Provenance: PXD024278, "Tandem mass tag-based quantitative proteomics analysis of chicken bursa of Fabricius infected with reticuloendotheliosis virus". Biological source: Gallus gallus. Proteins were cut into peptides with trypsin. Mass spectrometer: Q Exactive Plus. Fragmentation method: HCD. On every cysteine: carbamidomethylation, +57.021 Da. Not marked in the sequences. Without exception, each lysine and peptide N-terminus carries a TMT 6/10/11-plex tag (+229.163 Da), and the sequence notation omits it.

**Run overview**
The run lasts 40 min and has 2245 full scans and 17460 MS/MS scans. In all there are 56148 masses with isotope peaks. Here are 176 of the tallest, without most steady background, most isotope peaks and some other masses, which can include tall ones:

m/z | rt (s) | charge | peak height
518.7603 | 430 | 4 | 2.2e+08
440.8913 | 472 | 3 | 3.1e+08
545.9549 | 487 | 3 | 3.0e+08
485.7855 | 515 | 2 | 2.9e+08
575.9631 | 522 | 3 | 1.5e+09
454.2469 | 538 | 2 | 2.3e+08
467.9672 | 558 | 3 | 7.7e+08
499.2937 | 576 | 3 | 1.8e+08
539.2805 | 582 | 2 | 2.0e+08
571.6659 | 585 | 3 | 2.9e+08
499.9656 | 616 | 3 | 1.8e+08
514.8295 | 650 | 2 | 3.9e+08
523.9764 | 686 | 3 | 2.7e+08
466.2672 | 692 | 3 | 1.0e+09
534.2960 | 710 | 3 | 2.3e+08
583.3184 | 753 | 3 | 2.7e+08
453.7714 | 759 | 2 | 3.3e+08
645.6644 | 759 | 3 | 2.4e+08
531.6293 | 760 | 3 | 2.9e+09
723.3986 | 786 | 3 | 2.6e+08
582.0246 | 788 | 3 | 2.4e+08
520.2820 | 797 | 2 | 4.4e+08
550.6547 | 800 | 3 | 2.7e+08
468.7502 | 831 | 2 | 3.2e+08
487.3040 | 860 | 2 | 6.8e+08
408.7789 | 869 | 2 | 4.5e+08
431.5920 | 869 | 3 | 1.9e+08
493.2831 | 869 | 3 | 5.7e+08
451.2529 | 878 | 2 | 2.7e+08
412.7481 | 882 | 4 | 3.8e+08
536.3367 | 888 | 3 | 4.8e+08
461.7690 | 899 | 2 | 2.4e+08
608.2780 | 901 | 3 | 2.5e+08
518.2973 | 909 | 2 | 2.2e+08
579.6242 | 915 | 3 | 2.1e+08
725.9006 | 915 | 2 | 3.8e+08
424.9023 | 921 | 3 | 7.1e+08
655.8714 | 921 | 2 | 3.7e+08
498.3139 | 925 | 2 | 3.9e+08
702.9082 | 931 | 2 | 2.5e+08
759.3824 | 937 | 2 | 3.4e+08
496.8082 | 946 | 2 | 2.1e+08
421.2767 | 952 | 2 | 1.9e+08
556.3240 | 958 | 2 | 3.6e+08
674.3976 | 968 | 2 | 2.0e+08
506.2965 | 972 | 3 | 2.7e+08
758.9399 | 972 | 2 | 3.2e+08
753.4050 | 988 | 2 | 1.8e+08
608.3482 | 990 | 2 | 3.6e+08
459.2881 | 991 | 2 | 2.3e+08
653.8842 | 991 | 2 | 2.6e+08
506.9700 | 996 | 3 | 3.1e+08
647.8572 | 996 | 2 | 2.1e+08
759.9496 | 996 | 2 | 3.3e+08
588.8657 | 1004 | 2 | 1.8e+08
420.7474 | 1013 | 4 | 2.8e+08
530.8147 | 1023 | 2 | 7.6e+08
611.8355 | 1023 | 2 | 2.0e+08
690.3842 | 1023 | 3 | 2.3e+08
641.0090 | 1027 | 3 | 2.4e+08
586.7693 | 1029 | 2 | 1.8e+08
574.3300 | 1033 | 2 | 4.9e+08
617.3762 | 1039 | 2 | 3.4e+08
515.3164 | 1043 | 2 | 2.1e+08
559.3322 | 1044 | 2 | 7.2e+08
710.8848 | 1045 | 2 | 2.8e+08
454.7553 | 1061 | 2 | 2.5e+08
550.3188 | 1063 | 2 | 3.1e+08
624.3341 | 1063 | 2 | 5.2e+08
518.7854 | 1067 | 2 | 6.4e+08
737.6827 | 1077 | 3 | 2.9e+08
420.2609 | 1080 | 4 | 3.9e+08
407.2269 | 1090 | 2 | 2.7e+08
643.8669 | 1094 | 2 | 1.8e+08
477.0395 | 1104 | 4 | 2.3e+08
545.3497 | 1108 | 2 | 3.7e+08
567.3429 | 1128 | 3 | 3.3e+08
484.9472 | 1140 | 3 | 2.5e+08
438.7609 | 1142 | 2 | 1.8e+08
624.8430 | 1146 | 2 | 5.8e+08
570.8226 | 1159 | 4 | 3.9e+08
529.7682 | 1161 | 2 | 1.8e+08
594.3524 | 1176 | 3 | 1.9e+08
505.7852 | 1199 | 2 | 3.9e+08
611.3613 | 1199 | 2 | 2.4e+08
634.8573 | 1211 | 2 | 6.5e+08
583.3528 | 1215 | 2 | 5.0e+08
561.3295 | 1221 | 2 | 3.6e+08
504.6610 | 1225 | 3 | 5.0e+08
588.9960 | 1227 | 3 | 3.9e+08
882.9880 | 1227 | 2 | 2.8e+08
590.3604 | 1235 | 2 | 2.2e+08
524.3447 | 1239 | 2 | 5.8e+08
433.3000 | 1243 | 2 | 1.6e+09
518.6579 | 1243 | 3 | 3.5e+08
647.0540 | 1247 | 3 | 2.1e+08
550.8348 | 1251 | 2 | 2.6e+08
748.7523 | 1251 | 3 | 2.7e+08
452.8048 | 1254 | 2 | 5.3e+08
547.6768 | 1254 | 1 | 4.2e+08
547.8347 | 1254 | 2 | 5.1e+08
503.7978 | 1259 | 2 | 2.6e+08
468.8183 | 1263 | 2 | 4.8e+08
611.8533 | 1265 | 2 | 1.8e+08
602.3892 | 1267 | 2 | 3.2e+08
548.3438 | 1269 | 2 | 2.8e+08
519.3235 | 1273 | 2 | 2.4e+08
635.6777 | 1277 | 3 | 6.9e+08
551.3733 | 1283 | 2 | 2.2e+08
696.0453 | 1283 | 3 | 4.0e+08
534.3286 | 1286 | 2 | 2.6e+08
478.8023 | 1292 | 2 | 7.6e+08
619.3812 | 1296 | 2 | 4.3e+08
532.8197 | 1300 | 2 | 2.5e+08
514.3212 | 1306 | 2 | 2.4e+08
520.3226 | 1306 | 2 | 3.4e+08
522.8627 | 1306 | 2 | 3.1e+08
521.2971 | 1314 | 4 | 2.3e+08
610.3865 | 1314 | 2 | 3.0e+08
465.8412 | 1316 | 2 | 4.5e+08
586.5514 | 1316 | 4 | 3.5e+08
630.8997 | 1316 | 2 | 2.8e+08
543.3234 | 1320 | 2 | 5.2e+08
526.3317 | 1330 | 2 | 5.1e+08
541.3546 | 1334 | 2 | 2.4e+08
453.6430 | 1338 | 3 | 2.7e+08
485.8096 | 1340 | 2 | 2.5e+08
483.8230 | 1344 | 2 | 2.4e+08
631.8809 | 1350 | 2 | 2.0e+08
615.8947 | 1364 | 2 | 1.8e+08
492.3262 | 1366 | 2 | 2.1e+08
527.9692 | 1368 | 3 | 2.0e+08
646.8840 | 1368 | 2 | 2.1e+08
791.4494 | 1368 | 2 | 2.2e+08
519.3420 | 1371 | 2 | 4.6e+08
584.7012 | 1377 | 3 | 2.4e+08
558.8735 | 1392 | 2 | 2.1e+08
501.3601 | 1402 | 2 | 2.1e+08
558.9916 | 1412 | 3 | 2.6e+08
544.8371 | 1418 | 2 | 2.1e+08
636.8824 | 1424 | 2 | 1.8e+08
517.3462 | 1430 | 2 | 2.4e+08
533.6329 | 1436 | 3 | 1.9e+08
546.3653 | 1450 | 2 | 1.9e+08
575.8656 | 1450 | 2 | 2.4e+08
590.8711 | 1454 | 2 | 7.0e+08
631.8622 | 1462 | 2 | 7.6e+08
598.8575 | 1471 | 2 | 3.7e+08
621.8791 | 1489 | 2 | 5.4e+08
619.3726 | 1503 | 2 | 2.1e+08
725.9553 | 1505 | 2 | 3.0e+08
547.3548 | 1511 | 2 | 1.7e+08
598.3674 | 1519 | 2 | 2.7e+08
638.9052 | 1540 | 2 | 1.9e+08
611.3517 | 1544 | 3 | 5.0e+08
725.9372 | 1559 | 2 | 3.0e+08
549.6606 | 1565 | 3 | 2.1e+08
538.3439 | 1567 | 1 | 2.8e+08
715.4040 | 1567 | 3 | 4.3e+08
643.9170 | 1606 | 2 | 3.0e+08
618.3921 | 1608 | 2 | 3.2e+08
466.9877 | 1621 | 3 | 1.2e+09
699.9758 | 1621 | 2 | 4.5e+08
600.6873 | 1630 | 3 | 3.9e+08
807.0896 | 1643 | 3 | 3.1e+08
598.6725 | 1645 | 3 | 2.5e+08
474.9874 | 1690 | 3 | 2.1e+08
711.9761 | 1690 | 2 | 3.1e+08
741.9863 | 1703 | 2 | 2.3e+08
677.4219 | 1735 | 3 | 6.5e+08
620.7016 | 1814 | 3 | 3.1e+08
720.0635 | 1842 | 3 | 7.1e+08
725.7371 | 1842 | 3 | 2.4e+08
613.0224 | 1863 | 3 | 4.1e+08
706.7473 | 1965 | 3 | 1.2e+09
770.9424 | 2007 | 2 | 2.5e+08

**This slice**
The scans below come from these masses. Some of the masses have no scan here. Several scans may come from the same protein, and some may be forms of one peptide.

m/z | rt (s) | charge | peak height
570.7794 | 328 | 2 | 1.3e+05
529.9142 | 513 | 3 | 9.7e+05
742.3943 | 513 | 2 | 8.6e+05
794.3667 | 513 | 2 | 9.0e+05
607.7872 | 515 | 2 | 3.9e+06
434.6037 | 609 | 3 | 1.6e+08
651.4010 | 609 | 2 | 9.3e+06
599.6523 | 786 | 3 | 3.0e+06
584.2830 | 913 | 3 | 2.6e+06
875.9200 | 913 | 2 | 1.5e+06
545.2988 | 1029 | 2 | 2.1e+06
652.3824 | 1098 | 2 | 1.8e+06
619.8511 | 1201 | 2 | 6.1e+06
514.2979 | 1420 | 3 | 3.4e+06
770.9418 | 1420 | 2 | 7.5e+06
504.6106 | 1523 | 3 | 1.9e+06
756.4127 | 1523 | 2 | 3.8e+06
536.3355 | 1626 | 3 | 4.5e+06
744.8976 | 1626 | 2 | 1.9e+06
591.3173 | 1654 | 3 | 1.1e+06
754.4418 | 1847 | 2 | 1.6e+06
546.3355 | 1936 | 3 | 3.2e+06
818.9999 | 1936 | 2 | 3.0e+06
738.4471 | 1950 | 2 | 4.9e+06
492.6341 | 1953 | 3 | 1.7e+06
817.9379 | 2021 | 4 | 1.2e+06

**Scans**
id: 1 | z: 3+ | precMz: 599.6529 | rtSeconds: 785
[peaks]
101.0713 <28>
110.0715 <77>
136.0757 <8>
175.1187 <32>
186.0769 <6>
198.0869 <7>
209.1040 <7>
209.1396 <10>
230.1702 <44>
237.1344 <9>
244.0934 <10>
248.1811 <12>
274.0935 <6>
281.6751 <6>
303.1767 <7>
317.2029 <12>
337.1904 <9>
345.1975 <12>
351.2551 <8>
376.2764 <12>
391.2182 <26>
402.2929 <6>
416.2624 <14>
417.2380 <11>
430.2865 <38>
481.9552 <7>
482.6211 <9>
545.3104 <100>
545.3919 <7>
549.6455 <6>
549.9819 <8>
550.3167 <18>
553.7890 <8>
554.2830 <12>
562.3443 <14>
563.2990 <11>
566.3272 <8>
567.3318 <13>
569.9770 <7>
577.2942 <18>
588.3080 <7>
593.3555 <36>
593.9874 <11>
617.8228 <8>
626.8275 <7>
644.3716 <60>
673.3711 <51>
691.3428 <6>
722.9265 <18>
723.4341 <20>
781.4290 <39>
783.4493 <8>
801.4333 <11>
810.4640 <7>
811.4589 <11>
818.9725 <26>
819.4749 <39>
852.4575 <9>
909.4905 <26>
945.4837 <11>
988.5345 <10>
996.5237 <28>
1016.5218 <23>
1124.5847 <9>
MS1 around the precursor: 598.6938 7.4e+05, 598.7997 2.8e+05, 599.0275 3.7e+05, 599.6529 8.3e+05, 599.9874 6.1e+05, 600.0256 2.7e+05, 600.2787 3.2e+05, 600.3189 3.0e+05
Rank 1: no peptide assigned

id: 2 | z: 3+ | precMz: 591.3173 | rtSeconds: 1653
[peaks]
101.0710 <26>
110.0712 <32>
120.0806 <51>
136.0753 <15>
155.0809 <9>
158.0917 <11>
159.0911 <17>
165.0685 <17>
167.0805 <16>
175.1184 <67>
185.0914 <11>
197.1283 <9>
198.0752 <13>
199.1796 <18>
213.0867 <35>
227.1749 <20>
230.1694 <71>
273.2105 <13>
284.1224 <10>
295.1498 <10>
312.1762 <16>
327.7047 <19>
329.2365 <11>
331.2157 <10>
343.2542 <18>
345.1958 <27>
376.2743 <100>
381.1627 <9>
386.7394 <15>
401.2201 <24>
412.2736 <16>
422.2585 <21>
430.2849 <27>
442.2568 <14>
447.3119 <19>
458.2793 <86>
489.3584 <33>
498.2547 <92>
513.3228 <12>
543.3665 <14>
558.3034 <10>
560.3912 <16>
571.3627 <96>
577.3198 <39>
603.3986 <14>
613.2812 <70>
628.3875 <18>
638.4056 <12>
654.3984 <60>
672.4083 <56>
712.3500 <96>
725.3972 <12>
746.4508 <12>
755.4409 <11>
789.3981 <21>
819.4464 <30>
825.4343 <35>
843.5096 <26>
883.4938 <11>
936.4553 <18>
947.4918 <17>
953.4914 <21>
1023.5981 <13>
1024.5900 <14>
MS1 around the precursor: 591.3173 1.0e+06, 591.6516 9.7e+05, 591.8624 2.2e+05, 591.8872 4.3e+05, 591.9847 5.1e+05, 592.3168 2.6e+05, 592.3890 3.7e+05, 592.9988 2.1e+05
Rank 1: DLLTM[Oxidation]QLVDWHR (high, 99%)
Source protein: Nuclear pore complex protein Nup98-Nup96 (NUP98, A0A8V0XI70)
Assigned peaks: Imm-Q = 101.0710; Imm-H = 110.0712; y1-NH3 = 158.0917; Imm-W = 159.0911; y1 = 175.1184; LL-CO internal = 199.1796; LL internal = 227.1749; tag ion = 230.1694; y2-NH3 = 295.1498; y2 = 312.1762; b1 = 345.1958; a2 = 430.2849; b2 = 458.2793; y3 = 498.2547; a3 = 543.3665; b3 = 571.3627; y4 = 613.2812; b4-H2O = 654.3984; b4 = 672.4083; y5 = 712.3500; b5 = 819.4464; y6 = 825.4343; y7 = 953.4914

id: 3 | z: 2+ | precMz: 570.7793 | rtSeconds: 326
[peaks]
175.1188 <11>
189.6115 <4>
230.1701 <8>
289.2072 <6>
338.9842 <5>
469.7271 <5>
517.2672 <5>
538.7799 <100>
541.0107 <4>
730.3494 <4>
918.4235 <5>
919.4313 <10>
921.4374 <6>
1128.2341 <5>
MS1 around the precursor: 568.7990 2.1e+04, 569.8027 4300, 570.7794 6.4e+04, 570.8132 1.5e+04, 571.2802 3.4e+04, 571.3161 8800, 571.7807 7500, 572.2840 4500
Rank 1: none found

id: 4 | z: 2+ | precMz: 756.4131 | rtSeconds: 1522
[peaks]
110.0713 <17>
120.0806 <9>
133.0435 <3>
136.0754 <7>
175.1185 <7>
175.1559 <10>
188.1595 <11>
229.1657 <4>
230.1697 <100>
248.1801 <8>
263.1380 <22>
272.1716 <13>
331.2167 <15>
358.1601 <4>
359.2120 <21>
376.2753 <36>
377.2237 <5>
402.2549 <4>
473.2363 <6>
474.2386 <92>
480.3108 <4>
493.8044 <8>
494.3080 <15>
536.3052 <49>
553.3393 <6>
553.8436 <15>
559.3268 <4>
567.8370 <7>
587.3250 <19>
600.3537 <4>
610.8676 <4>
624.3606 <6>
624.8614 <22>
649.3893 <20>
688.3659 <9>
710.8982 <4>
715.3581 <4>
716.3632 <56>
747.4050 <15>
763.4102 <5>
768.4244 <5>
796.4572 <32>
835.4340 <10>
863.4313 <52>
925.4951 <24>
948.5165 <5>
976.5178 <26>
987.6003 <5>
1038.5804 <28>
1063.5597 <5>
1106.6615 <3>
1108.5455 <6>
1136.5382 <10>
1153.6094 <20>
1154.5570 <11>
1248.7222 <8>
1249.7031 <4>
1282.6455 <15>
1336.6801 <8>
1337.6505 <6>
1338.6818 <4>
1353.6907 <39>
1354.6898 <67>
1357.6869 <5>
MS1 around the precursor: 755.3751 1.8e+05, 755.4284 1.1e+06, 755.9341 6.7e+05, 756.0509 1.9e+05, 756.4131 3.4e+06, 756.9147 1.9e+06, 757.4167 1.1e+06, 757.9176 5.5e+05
Rank 1: EDIEFICK (high, 99%)
Source protein: T-complex protein 1 subunit delta (tcp-1 delta, Q9I8D6)
Assigned peaks: Imm-F = 120.0806; Imm-C(cam) = 133.0435; tag ion = 230.1697; a1 = 331.2167; DIE internal = 358.1601; b1 = 359.2120; y1 = 376.2753; b2 = 474.2386; y2 = 536.3052; a3 = 559.3268; b3 = 587.3250; y3 = 649.3893; a4 = 688.3659; b4 = 716.3632; p-H2O++ = 747.4050; y4 = 796.4572; a5 = 835.4340; b5 = 863.4313; y5 = 925.4951; a6 = 948.5165; b6 = 976.5178; y6 = 1038.5804; a7 = 1108.5455; b7 = 1136.5382; y7 = 1153.6094

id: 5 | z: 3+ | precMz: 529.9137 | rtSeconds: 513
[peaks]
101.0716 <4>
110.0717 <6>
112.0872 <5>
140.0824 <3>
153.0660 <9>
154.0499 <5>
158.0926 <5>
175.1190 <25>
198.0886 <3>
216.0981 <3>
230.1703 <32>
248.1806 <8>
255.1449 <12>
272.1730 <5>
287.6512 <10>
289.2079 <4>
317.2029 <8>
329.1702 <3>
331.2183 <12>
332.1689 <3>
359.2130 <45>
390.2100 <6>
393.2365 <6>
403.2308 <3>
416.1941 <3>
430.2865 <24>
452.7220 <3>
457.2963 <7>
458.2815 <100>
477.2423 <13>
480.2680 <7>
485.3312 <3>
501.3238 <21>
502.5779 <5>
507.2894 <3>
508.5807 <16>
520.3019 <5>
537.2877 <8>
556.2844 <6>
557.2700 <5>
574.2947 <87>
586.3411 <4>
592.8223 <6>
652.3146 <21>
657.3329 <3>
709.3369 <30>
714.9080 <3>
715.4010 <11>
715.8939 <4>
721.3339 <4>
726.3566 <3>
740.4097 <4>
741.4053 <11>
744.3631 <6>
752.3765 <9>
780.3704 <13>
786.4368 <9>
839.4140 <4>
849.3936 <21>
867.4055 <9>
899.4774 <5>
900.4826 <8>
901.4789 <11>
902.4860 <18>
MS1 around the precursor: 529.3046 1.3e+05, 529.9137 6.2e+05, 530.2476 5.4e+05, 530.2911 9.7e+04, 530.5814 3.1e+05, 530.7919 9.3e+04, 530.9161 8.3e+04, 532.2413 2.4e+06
Rank 1: YSGN[Deamidated]GASM[Oxidation]PSSQR (high, 99%)
Source protein: Abraxas 2, BRISC complex subunit (ABRAXAS2, A0A8V0XE37)
Assigned peaks: Imm-Q = 101.0716; Imm-R-NH3 = 112.0872; y1-NH3 = 158.0926; y1 = 175.1190; GAS-H2O internal = 198.0886; GAS internal = 216.0981; tag ion = 230.1703; y5++ = 287.6512; y3 = 390.2100; b1 = 393.2365; y4 = 477.2423; b2 = 480.2680; p-CH4SO+++ = 508.5807; b3 = 537.2877; y5-H2O = 556.2844; y5-NH3 = 557.2700; y5 = 574.2947; b4 = 652.3146; y6-CH4SO = 657.3329; b5 = 709.3369; y6 = 721.3339; y7-CH4SO = 744.3631; a6 = 752.3765; b6 = 780.3704; a7 = 839.4140; b7-H2O = 849.3936; b7 = 867.4055

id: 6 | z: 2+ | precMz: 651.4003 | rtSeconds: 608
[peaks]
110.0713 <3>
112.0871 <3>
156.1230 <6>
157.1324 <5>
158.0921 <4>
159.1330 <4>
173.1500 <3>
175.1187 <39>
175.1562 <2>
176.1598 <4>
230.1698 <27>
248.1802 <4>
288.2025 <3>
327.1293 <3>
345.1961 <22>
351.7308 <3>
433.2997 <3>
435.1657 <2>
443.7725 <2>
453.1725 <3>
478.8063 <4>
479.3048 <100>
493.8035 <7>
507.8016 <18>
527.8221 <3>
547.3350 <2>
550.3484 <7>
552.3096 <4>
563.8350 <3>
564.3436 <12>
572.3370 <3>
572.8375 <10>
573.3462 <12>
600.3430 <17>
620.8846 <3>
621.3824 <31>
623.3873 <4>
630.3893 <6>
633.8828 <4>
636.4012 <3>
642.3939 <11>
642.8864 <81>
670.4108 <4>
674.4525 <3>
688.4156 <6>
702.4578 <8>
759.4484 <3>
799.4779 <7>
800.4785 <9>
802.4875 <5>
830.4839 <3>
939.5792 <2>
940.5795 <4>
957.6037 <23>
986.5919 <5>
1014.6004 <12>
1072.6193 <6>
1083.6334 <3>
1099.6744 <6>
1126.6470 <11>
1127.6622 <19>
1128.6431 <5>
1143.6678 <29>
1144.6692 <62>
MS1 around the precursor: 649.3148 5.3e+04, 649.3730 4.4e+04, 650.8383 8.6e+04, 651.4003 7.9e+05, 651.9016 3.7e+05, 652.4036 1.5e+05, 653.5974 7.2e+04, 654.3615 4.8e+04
Rank 1: DKPSQIR (fairly high, 90%)
Source protein: T-complex protein 1 subunit delta (tcp-1 delta, Q9I8D6)
Assigned peaks: Imm-R-NH3 = 112.0871; y1-NH3 = 158.0921; y1 = 175.1187; tag ion = 230.1698; y2 = 288.2025; b1 = 345.1961; b4++ = 443.7725; y6++ = 479.3048; b5++ = 507.8016; b6++ = 564.3436; y5 = 600.3430; p-H2O++ = 642.3939; p-NH3++ = 642.8864; KPSQ internal = 670.4108; a2 = 674.4525; b2 = 702.4578; y6-NH3 = 940.5795; y6 = 957.6037; b5 = 1014.6004

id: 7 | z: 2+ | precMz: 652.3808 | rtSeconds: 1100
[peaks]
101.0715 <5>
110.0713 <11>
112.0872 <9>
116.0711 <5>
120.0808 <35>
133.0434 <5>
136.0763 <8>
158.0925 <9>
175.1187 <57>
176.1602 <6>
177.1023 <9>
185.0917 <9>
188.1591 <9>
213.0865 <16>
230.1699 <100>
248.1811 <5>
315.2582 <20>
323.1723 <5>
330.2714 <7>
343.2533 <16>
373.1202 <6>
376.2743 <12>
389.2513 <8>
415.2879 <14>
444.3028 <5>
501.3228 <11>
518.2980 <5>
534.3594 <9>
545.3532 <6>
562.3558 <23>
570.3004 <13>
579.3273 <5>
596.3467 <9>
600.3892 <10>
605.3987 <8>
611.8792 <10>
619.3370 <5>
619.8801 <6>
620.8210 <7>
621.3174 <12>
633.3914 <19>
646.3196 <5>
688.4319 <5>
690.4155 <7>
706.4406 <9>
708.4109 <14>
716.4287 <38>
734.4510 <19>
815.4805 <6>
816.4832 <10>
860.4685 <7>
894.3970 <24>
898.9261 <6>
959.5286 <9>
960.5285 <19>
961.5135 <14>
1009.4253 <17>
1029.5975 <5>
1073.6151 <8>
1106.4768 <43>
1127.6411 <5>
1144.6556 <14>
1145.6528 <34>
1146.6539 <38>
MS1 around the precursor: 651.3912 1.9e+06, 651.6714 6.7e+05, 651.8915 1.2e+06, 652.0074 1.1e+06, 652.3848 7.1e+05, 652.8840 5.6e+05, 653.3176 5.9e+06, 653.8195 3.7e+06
Rank 1: ITTYPPGAVR (high, 99%)
Source protein: E3 ubiquitin-protein ligase MYCBP2 (MYCBP2, A0A8V0X3S6)
Assigned peaks: Imm-R-NH3 = 112.0872; Imm-Y = 136.0763; y1-NH3 = 158.0925; y1 = 175.1187; tag ion = 230.1699; a1 = 315.2582; PPGA internal = 323.1723; b1 = 343.2533; b2 = 444.3028; b3 = 545.3532; y6-NH3 = 579.3273; y6 = 596.3467; b4-H2O = 690.4155; b4 = 708.4109; y8 = 860.4685; b7 = 959.5286; y9 = 961.5135

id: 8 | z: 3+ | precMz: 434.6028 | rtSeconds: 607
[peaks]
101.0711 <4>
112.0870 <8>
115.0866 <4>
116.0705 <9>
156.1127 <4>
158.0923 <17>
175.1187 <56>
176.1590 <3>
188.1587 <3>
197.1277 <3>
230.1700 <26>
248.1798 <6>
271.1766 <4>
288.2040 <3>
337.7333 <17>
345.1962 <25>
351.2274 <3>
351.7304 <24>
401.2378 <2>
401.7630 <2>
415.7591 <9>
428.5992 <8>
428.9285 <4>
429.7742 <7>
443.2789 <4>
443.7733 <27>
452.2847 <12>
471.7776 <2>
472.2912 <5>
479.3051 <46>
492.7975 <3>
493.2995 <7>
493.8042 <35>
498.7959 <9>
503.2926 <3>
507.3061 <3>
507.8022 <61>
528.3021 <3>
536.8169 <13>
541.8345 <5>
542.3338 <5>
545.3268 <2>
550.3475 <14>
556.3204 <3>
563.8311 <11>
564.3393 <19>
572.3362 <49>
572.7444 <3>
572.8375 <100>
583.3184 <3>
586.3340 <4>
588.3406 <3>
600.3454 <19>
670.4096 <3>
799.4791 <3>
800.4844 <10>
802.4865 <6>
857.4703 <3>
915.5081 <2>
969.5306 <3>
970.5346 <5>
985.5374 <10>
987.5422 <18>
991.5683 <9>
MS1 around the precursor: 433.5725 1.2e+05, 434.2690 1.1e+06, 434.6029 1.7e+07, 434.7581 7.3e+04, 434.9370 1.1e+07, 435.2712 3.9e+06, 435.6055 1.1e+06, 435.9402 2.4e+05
The same neutral mass as scan 6, in a different charge state and at about the same time. Recurring here: that scan's b1, b4++, b5++, b6++, y1, y2, y5 and y6++.
Rank 1: DKPSQIR (high, 99%)
Source protein: T-complex protein 1 subunit delta (tcp-1 delta, Q9I8D6)
Assigned peaks: Imm-Q = 101.0711; Imm-R-NH3 = 112.0870; y1-NH3 = 158.0923; y1 = 175.1187; tag ion = 230.1700; y2-NH3 = 271.1766; y2 = 288.2040; b1 = 345.1962; b2++ = 351.7304; p-H2O+++ = 428.5992; p-NH3+++ = 428.9285; b4++ = 443.7733; y6++ = 479.3051; b5-H2O++ = 498.7959; y4 = 503.2926; b5++ = 507.8022; b6++ = 564.3393; y5-NH3 = 583.3184; y5 = 600.3454; KPSQ internal = 670.4096

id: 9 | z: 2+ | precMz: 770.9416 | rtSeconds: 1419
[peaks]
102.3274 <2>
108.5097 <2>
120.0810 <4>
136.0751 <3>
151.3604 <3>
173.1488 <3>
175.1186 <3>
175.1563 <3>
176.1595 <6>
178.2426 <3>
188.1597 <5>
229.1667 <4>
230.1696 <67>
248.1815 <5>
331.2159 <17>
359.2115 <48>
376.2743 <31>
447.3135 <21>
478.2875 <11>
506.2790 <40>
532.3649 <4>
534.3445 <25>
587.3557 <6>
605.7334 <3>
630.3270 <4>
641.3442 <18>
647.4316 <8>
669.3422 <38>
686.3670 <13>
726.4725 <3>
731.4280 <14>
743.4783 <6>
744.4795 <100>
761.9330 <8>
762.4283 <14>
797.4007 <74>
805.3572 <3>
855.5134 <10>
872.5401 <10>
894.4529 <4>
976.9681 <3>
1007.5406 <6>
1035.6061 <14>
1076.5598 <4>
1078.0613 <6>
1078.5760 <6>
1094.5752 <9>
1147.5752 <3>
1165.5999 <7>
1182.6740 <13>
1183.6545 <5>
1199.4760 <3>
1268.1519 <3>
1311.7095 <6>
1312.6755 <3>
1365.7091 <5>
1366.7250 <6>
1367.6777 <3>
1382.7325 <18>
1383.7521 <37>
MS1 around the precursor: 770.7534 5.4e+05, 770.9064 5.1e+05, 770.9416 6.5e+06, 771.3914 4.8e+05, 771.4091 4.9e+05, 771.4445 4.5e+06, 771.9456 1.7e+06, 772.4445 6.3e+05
Rank 1: EFYQPLSAK (high, 99%)
Source protein: GEM interacting protein (GMIP, A0A3Q2U6L6)
Assigned peaks: Imm-F = 120.0810; Imm-Y = 136.0751; tag ion = 230.1696; a1 = 331.2159; b1 = 359.2115; y1 = 376.2743; y2 = 447.3135; a2 = 478.2875; b2 = 506.2790; y3 = 534.3445; a3 = 641.3442; y4 = 647.4316; b3 = 669.3422; y5-H2O = 726.4725; y5 = 744.4795; p-H2O++ = 761.9330; p-NH3++ = 762.4283; b4 = 797.4007; y6-NH3 = 855.5134; y6 = 872.5401; b5 = 894.4529; b6 = 1007.5406; y7 = 1035.6061; b7-H2O = 1076.5598; b7 = 1094.5752; b8 = 1165.5999; y8 = 1182.6740

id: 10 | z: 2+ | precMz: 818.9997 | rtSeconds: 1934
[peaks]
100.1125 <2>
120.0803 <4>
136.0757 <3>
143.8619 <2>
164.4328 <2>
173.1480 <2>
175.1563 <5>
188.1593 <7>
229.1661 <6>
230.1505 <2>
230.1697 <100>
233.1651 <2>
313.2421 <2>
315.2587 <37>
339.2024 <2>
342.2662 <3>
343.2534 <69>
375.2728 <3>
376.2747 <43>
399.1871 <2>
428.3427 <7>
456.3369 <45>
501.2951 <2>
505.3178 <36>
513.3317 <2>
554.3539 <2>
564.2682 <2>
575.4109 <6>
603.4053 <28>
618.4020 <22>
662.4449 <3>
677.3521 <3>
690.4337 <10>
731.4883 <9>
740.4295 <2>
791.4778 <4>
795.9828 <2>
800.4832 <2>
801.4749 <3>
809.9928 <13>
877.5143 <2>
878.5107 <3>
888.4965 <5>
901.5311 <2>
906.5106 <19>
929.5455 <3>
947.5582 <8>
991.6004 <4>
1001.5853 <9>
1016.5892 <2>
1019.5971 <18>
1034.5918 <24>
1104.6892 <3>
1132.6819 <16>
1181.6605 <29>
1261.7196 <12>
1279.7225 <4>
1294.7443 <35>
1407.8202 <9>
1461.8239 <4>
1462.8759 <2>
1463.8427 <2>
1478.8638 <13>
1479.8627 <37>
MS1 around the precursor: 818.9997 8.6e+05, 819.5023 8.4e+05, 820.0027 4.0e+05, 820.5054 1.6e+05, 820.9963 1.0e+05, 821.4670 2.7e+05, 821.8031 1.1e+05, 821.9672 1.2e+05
Rank 1: ILFSESLIEK (high, 99%)
Source protein: ERO1-like protein alpha (ERO1A, A0A8V0YY13)
Assigned peaks: Imm-F = 120.0803; tag ion = 230.1697; a1 = 315.2587; b1 = 343.2534; y1 = 376.2747; a2 = 428.3427; b2 = 456.3369; y2 = 505.3178; a3 = 575.4109; b3 = 603.4053; y3 = 618.4020; a4 = 662.4449; b4 = 690.4337; y4 = 731.4883; b5-H2O = 801.4749; p-H2O++ = 809.9928; a6 = 878.5107; b6-H2O = 888.4965; b6 = 906.5106; y6-H2O = 929.5455; y6 = 947.5582; a7 = 991.6004; b7-H2O = 1001.5853; y7-H2O = 1016.5892; b7 = 1019.5971; y7 = 1034.5918; a8 = 1104.6892; b8 = 1132.6819; y8 = 1181.6605; b9 = 1261.7196; y9 = 1294.7443

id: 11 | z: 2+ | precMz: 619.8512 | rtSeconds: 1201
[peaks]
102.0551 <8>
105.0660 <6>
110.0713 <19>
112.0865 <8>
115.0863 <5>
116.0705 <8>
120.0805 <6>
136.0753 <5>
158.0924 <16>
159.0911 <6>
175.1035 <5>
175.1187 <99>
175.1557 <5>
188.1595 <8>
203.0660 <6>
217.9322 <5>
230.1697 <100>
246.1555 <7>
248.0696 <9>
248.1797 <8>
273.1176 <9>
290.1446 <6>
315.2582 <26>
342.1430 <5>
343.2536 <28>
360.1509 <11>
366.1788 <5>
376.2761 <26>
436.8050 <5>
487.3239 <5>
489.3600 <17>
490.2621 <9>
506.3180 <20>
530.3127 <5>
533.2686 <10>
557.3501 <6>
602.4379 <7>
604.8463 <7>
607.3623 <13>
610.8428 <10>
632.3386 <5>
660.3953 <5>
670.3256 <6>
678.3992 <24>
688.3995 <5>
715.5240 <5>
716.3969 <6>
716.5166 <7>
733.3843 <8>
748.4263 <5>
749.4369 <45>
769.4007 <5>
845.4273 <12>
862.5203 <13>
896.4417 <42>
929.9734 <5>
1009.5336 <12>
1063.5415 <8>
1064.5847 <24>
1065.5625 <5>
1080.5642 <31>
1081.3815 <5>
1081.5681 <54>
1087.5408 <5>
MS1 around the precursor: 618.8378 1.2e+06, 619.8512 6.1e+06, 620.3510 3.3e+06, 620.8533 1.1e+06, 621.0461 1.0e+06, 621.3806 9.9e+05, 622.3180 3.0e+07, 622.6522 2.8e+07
Rank 1: IYTAALSDR (high, 99%)
Source protein: E3 ubiquitin-protein ligase MYCBP2 (MYCBP2, A0A8V0X3S6)
Assigned peaks: Imm-R-NH3 = 112.0865; Imm-Y = 136.0753; y1-NH3 = 158.0924; y1 = 175.1187; SD internal = 203.0660; tag ion = 230.1697; y2-NH3 = 273.1176; y2 = 290.1446; a1 = 315.2582; b1 = 343.2536; y3-NH3 = 360.1509; y4 = 490.2621; b2 = 506.3180; b3 = 607.3623; p-H2O++ = 610.8428; y6 = 632.3386; b4-H2O = 660.3953; b4 = 678.3992; y7 = 733.3843; b5 = 749.4369; b6 = 862.5203; y8 = 896.4417; b8 = 1064.5847

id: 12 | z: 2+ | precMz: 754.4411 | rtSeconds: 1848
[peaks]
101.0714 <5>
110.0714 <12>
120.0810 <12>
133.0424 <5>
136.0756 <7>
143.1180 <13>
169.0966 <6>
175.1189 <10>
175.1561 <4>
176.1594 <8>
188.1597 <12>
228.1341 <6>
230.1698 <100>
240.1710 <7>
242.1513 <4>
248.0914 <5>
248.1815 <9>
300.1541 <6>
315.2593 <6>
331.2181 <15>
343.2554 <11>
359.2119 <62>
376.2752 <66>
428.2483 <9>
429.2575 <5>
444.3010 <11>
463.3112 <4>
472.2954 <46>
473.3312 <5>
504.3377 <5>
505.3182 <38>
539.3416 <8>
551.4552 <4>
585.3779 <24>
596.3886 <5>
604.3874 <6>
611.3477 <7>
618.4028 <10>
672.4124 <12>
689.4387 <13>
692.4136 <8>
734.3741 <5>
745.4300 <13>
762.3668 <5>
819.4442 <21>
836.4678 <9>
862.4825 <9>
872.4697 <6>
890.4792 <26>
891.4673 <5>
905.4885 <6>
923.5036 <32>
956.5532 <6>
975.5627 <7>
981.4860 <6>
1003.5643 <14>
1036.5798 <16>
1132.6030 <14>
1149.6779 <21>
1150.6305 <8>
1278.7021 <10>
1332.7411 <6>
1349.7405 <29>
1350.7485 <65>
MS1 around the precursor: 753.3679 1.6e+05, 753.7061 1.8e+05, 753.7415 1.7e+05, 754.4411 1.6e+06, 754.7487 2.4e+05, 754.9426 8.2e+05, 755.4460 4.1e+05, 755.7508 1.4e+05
Rank 1: ELLSW[Dioxidation]IEK (fairly high, 90%)
Source protein: GEM interacting protein (GMIP, A0A3Q2U6L6)
Assigned peaks: tag ion = 230.1698; a1 = 331.2181; b1 = 359.2119; y1 = 376.2752; a2 = 444.3010; b2 = 472.2954; y2 = 505.3182; b3 = 585.3779; y3 = 618.4028; b4 = 672.4124; p-H2O++ = 745.4300; y4-NH3 = 819.4442; y4 = 836.4678; a5 = 862.4825; b5-H2O = 872.4697; b5 = 890.4792; y5-H2O = 905.4885; y5 = 923.5036; a6 = 975.5627; b6 = 1003.5643; y6 = 1036.5798; b7 = 1132.6030; y7 = 1149.6779

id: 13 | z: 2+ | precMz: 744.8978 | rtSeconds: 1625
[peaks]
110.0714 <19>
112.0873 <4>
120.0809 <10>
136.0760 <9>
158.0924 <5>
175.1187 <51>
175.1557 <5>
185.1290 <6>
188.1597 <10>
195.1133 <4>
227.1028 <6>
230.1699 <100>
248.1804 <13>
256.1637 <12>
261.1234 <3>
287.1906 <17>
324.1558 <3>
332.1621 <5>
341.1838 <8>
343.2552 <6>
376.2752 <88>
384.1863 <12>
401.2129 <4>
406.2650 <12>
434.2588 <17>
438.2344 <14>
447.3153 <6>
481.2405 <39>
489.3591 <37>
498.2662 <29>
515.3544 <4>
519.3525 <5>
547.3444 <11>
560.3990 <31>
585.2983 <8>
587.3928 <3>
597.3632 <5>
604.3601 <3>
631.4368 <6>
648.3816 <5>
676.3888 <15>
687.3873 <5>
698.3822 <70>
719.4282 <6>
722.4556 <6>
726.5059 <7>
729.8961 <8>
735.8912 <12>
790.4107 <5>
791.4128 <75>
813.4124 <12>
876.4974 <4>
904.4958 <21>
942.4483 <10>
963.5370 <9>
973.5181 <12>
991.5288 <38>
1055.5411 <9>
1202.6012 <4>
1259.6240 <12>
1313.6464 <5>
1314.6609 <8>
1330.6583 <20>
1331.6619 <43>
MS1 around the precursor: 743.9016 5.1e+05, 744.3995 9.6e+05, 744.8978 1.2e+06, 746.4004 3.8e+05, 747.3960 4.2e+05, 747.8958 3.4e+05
Rank 1: GFLEDLSPPER (high, 99%)
Source protein: Nuclear pore complex protein Nup98-Nup96 (NUP98, A0A8V0XI70)
Assigned peaks: Imm-R-NH3 = 112.0873; Imm-F = 120.0809; y1-NH3 = 158.0924; y1 = 175.1187; PP internal = 195.1133; PE internal = 227.1028; tag ion = 230.1699; b1 = 287.1906; PPE internal = 324.1558; y6-NH3++ = 341.1838; y3-NH3 = 384.1863; y3 = 401.2129; a2 = 406.2650; b2 = 434.2588; y4-NH3 = 481.2405; y4 = 498.2662; a3 = 519.3525; b3 = 547.3444; y5 = 585.2983; b4 = 676.3888; y6 = 698.3822; p-H2O++ = 735.8912; b5 = 791.4128; y7 = 813.4124; a6 = 876.4974; b6 = 904.4958; y8 = 942.4483; a7 = 963.5370; b7-H2O = 973.5181; b7 = 991.5288; y9 = 1055.5411; y10 = 1202.6012; b10 = 1314.6609

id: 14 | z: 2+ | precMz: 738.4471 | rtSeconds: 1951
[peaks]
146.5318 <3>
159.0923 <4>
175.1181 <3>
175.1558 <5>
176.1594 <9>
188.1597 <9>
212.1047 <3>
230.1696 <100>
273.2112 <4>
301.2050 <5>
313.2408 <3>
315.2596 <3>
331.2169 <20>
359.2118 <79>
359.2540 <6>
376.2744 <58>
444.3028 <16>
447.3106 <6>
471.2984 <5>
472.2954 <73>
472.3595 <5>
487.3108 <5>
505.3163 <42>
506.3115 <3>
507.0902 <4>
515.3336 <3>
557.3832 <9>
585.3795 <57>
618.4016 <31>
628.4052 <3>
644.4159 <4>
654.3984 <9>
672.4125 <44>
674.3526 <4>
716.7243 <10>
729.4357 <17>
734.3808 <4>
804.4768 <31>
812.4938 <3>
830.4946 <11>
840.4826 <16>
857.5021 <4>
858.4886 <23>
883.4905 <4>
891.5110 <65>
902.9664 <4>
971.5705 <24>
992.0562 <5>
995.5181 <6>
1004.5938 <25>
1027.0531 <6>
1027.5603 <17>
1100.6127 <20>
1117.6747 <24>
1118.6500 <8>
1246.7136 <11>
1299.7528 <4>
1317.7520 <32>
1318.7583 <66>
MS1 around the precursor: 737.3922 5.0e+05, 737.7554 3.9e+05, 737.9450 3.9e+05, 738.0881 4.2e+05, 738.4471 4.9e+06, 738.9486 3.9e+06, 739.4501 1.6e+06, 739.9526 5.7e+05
Compared with scan 12, this peptide measures about 31.99 Da lighter. Recurring here: scan 12's b1, b2, b3, b4, y1, y2 and y3. Shifted by that mass: scan 12's b5 to 858.4886, b6 to 971.5705, b7 to 1100.6127, y4 to 804.4768, y5 to 891.5110.
Rank 1: ELLSWIEK (high, 99%)
Source protein: GEM interacting protein (GMIP, A0A3Q2U6L6)
Assigned peaks: Imm-W = 159.0923; tag ion = 230.1696; a1 = 331.2169; b1 = 359.2118; y1 = 376.2744; a2 = 444.3028; b2 = 472.2954; y2-H2O = 487.3108; y2 = 505.3163; a3 = 557.3832; b3 = 585.3795; y3 = 618.4016; a4 = 644.4159; b4-H2O = 654.3984; b4 = 672.4125; p-H2O++ = 729.4357; y4 = 804.4768; a5 = 830.4946; b5-H2O = 840.4826; b5 = 858.4886; y5 = 891.5110; b6 = 971.5705; y6 = 1004.5938; b7 = 1100.6127; y7 = 1117.6747

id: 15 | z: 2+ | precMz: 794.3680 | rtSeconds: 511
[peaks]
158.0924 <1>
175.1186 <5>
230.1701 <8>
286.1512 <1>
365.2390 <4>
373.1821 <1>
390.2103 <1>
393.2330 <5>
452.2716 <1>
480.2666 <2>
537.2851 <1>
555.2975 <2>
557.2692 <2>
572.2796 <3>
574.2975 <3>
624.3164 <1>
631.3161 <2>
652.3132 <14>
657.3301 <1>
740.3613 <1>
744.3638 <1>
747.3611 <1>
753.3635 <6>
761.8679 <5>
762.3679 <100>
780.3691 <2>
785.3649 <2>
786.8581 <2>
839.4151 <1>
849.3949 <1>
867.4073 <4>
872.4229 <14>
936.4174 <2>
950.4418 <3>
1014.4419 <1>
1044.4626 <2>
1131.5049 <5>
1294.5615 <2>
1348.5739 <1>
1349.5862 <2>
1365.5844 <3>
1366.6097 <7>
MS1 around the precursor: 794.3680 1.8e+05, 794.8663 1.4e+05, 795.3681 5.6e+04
Same neutral mass as scan 5, in a different charge state and at about the same time. Shared peaks include scan 5's b2, b3, b4, b6, b7, y1, y3 and y5.
Rank 1: YSGN[Deamidated]GASM[Oxidation]PSSQR (high, 99%)
Source protein: Abraxas 2, BRISC complex subunit (ABRAXAS2, A0A8V0XE37)
Assigned peaks: y1-NH3 = 158.0924; y1 = 175.1186; tag ion = 230.1701; y2-NH3 = 286.1512; a1 = 365.2390; y3-NH3 = 373.1821; y3 = 390.2103; b1 = 393.2330; a2 = 452.2716; b2 = 480.2666; b3 = 537.2851; y5-NH3 = 557.2692; y5 = 574.2975; a4 = 624.3164; b4 = 652.3132; y6-CH4SO = 657.3301; y7-CH4SO = 744.3638; b6-H2O = 762.3679; b6 = 780.3691; p-H2O++ = 785.3649; b7-H2O = 849.3949; b7 = 867.4073; y9-CH4SO = 872.4229; y9 = 936.4174; b8-CH4SO = 950.4418; b8 = 1014.4419; y11-CH4SO = 1044.4626; y12-CH4SO = 1131.5049

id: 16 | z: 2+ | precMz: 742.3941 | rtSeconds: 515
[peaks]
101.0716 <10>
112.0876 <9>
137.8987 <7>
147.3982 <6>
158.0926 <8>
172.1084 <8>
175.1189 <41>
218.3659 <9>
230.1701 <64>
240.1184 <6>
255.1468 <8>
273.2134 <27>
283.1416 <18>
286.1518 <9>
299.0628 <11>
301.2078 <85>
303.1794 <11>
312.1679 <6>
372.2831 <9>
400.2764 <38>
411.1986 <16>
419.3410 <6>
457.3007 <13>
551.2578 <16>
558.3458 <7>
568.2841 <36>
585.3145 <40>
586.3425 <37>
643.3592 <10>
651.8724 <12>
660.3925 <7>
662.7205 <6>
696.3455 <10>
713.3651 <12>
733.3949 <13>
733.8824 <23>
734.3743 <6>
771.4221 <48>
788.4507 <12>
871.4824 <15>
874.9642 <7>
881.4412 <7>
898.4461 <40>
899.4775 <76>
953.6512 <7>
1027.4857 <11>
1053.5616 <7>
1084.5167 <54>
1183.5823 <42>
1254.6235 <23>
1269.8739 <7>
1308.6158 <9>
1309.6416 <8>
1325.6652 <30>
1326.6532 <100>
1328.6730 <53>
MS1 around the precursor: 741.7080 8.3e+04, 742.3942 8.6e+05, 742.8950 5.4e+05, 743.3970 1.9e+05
Rank 1: AVGEGQQPGQQR (high, 99%)
Source protein: Chromosome 6 open reading frame 132 (C6orf132, A0A8V1AGY0)
Assigned peaks: Imm-Q = 101.0716; Imm-R-NH3 = 112.0876; y1-NH3 = 158.0926; y1 = 175.1189; tag ion = 230.1701; a1 = 273.2134; QPG internal = 283.1416; y2-NH3 = 286.1518; b1 = 301.2078; y2 = 303.1794; a2 = 372.2831; b2 = 400.2764; GQQP internal = 411.1986; b3 = 457.3007; a4 = 558.3458; y5-NH3 = 568.2841; y5 = 585.3145; b4 = 586.3425; b5 = 643.3592; y6-NH3 = 696.3455; y6 = 713.3651; p-H2O++ = 733.3949; p-NH3++ = 733.8824; b6 = 771.4221; a7 = 871.4824; y8 = 898.4461; b7 = 899.4775; y9 = 1027.4857; b9 = 1053.5616; y10 = 1084.5167; y11 = 1183.5823

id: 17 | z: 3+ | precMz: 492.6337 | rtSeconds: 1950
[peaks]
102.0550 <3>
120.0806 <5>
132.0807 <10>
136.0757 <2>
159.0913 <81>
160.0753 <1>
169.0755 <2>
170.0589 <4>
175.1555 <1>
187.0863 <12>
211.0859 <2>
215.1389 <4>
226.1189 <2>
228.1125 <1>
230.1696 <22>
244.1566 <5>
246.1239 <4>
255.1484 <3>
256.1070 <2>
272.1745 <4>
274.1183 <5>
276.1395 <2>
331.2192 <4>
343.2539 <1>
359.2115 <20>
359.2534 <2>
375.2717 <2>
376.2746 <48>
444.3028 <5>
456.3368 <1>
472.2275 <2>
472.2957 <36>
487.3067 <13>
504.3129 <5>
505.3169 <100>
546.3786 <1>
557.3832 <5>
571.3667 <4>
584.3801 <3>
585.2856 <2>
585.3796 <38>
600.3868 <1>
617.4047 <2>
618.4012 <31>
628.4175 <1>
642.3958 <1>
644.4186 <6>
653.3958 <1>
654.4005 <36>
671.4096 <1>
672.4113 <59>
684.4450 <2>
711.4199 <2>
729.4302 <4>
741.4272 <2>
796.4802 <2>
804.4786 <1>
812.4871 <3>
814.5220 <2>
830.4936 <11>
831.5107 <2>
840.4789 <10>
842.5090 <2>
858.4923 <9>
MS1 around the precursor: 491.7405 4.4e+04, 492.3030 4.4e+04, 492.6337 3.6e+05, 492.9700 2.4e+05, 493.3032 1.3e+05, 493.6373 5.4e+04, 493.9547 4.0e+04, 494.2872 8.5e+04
The same neutral mass as scan 14, in a different charge state and at about the same time. The peaks in common include scan 14's b2, b3, b4, b5, y1, y2, y3 and y4.
Rank 1: ELLSWIEK (high, 99%)
Source protein: GEM interacting protein (GMIP, A0A3Q2U6L6)
Assigned peaks: Imm-E = 102.0550; Imm-W = 159.0913; tag ion = 230.1696; y2-H2O++ = 244.1566; SW-CO internal = 246.1239; SW-H2O internal = 256.1070; SW internal = 274.1183; a1 = 331.2192; b1 = 359.2115; y1 = 376.2746; a2 = 444.3028; b2 = 472.2957; y2-H2O = 487.3067; y2 = 505.3169; a3 = 557.3832; b3 = 585.3796; y3-H2O = 600.3868; y3 = 618.4012; a4 = 644.4186; b4-H2O = 654.4005; b4 = 672.4113; y4 = 804.4786; a5 = 830.4936; b5-H2O = 840.4789; b5 = 858.4923

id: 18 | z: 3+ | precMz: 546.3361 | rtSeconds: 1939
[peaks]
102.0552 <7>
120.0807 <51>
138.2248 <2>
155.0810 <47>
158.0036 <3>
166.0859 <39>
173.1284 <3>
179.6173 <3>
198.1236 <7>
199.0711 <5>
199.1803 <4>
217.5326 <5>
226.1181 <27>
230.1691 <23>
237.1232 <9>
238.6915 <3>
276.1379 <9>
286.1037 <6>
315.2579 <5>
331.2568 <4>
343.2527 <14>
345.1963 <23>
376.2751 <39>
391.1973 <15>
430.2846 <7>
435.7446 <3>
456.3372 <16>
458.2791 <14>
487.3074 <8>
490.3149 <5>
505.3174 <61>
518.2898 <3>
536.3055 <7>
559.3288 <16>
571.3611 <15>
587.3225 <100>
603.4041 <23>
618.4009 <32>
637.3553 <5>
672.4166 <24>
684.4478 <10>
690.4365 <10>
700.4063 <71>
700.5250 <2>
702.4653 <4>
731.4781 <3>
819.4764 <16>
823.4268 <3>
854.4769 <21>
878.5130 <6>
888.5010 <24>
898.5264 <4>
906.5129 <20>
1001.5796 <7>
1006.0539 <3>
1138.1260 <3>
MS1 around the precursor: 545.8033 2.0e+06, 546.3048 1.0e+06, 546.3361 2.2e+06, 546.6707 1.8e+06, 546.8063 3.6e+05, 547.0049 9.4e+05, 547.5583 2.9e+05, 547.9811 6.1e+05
Same neutral mass as scan 10, in a different charge state and at about the same time. Recurring here: scan 10's b2, b3, b4, b6, y1, y2, y3 and y4.
Rank 1: ILFSESLIEK (high, 99%)
Source protein: ERO1-like protein alpha (ERO1A, A0A8V0YY13)
Assigned peaks: Imm-E = 102.0552; Imm-F = 120.0807; tag ion = 230.1691; a1 = 315.2579; b1 = 343.2527; y1 = 376.2751; b2 = 456.3372; y2-H2O = 487.3074; y2 = 505.3174; b3 = 603.4041; y3 = 618.4009; b4 = 690.4365; y4 = 731.4781; b5 = 819.4764; a6 = 878.5130; b6-H2O = 888.5010; b6 = 906.5129; b7-H2O = 1001.5796

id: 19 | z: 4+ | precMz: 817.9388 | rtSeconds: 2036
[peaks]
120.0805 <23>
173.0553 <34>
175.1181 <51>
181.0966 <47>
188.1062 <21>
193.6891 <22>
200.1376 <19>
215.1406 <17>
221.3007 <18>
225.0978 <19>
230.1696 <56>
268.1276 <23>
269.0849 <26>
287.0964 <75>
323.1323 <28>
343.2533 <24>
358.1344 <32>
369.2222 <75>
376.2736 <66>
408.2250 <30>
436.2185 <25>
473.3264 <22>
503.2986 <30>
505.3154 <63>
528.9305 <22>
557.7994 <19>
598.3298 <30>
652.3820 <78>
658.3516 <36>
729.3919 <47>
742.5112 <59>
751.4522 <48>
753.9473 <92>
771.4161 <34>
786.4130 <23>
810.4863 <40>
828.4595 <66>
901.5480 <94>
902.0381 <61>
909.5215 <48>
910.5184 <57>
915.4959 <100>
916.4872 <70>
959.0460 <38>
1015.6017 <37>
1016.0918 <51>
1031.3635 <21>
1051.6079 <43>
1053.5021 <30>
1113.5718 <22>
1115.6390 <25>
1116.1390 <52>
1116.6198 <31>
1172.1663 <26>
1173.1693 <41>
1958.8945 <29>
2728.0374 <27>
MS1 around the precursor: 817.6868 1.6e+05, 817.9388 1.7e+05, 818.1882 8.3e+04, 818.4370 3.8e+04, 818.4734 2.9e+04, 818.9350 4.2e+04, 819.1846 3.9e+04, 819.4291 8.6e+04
Rank 1: no reliable match

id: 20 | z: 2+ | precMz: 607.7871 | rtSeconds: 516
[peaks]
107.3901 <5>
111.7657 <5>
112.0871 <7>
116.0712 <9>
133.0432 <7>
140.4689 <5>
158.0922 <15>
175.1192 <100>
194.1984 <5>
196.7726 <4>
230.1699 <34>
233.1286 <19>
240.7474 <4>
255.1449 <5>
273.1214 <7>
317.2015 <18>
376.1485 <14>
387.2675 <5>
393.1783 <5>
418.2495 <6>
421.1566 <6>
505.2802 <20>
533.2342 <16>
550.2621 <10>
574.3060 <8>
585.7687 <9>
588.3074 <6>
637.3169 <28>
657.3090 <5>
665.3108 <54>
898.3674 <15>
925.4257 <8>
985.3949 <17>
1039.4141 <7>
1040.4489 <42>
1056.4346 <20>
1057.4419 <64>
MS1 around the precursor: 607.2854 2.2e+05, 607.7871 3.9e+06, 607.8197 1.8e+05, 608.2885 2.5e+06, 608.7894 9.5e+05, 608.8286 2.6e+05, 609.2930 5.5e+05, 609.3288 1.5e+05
Rank 1: STSCPYDR (high, 98%)
Source protein: Deoxyribonuclease 1 like 3 (DNASE1L3, A0A8V1A9V3)
Assigned peaks: Imm-R-NH3 = 112.0871; Imm-C(cam) = 133.0432; y1-NH3 = 158.0922; y1 = 175.1192; tag ion = 230.1699; y2-NH3 = 273.1214; b1 = 317.2015; PYD internal = 376.1485; b2 = 418.2495; b3 = 505.2802; y4-NH3 = 533.2342; y4 = 550.2621; a4 = 637.3169; b4 = 665.3108; y7 = 898.3674; b6 = 925.4257; b7 = 1040.4489

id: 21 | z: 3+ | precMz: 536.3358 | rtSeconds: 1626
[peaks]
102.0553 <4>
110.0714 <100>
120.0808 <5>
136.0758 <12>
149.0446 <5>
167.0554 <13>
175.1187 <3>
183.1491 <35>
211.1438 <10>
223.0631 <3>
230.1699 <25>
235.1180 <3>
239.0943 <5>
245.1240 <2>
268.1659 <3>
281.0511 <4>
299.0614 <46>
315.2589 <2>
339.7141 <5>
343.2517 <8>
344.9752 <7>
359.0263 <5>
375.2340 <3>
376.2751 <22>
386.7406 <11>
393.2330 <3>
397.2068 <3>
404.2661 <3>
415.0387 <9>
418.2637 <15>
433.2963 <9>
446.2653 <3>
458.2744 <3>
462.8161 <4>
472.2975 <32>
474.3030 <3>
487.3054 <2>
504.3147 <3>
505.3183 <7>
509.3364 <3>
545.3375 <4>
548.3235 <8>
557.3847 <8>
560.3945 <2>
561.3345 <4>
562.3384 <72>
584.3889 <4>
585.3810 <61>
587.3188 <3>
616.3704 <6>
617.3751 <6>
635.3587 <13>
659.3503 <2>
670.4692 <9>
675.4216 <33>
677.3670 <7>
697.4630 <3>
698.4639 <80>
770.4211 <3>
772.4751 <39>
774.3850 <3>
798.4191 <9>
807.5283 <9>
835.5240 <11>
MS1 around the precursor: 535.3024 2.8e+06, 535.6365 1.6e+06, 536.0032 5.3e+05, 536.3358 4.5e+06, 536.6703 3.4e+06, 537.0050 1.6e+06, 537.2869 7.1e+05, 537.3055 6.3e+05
Rank 1: LELLHPLGEK (high, 99%)
Source protein: Methylmalonyl-CoA epimerase, mitochondrial (MCEE, A0A8V1A245)
Assigned peaks: Imm-E = 102.0553; Imm-H = 110.0714; PL-CO internal = 183.1491; PL internal = 211.1438; tag ion = 230.1699; HP internal = 235.1180; PLG internal = 268.1659; a1 = 315.2589; b1 = 343.2517; y1 = 376.2751; y5++ = 386.7406; PLGE internal = 397.2068; b5++ = 418.2637; y6-H2O++ = 446.2653; b2 = 472.2975; y2-H2O = 487.3054; y2 = 505.3183; a3 = 557.3847; y3 = 562.3384; b3 = 585.3810; b9++ = 616.3704; a4 = 670.4692; y4 = 675.4216; b4 = 698.4639; y5 = 772.4751; a5 = 807.5283; b5 = 835.5240

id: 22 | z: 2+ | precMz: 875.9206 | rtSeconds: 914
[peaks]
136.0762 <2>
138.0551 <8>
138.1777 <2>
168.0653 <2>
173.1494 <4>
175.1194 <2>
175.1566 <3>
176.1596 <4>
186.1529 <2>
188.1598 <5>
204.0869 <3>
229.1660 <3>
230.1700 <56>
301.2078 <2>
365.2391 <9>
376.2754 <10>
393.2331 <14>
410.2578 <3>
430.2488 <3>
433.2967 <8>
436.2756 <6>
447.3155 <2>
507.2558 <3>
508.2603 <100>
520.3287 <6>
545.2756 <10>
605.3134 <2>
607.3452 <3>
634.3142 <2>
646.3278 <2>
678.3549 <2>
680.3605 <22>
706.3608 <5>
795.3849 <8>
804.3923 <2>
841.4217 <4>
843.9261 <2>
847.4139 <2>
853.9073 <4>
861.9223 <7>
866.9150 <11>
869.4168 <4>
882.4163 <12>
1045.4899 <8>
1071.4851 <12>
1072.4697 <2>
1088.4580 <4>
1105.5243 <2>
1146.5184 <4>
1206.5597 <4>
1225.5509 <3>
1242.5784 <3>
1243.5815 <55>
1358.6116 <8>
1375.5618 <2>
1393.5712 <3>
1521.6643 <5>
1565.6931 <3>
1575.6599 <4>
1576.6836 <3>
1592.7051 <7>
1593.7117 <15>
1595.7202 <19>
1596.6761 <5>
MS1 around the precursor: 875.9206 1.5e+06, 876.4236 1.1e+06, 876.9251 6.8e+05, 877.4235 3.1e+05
Rank 1: YDPTYSDCSGK (high, 99%)
Source protein: Fibronectin type III domain containing 1 (FNDC1, A0A8V0XR23)
Assigned peaks: Imm-Y = 136.0762; tag ion = 230.1700; a1 = 365.2391; y1 = 376.2754; b1 = 393.2331; y2 = 433.2967; b2 = 508.2603; y3 = 520.3287; b3 = 605.3134; y4 = 680.3605; b4 = 706.3608; y5 = 795.3849; p-H2O++ = 866.9150; b5 = 869.4168; y6 = 882.4163; y7 = 1045.4899; b7 = 1071.4851; y8 = 1146.5184; y9 = 1243.5815; y10 = 1358.6116; b10 = 1375.5618

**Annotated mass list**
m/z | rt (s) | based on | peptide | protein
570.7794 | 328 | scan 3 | unknown | -
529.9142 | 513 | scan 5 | YSGN[Deamidated]GASM[Oxidation]PSSQR | ABRAXAS2
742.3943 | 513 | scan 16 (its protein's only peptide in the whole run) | AVGEGQQPGQQR | C6orf132 (rests on one peptide)
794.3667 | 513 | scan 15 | YSGN[Deamidated]GASM[Oxidation]PSSQR | ABRAXAS2
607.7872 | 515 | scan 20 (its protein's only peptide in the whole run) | STSCPYDR | DNASE1L3 (rests on one peptide)
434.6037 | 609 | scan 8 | DKPSQIR | tcp-1 delta
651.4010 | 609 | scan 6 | DKPSQIR | tcp-1 delta
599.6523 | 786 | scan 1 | unknown | -
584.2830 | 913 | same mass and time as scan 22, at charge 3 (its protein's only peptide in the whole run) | YDPTYSDCSGK | FNDC1 (rests on one peptide)
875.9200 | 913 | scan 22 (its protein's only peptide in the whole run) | YDPTYSDCSGK | FNDC1 (rests on one peptide)
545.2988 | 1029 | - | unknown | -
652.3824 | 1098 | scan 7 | ITTYPPGAVR | MYCBP2
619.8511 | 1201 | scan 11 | IYTAALSDR | MYCBP2
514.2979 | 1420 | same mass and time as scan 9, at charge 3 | EFYQPLSAK | GMIP
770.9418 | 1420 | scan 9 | EFYQPLSAK | GMIP
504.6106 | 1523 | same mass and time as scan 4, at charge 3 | EDIEFICK | tcp-1 delta
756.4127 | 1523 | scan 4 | EDIEFICK | tcp-1 delta
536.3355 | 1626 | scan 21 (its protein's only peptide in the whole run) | LELLHPLGEK | MCEE (rests on one peptide)
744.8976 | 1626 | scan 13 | GFLEDLSPPER | NUP98
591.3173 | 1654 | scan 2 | DLLTM[Oxidation]QLVDWHR | NUP98
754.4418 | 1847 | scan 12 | ELLSW[Dioxidation]IEK | GMIP
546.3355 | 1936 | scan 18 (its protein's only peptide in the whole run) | ILFSESLIEK | ERO1A (rests on one peptide)
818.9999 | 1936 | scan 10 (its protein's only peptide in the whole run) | ILFSESLIEK | ERO1A (rests on one peptide)
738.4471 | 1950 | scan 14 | ELLSWIEK | GMIP
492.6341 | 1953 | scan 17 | ELLSWIEK | GMIP
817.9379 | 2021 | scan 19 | unknown | -

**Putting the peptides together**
- Scans 2 and 13: 2 peptides of Nuclear pore complex protein Nup98-Nup96 (NUP98, A0A8V0XI70). These scans cover residues 1370-1381 and 1666-1676 of its 1814 residues.
- Scans 4, 6 and 8: 2 peptides of T-complex protein 1 subunit delta (tcp-1 delta, Q9I8D6). These scans cover residues 25-31 and 328-335 of its 536 residues.
- Scans 7 and 11: 2 peptides of E3 ubiquitin-protein ligase MYCBP2 (MYCBP2, A0A8V0X3S6). These scans cover residues 79-87 and 920-929 of its 4726 residues.
- Scans 9, 12, 14 and 17: 2 peptides of GEM interacting protein (GMIP, A0A3Q2U6L6). These scans cover residues 229-236 and 296-304 of its 1112 residues.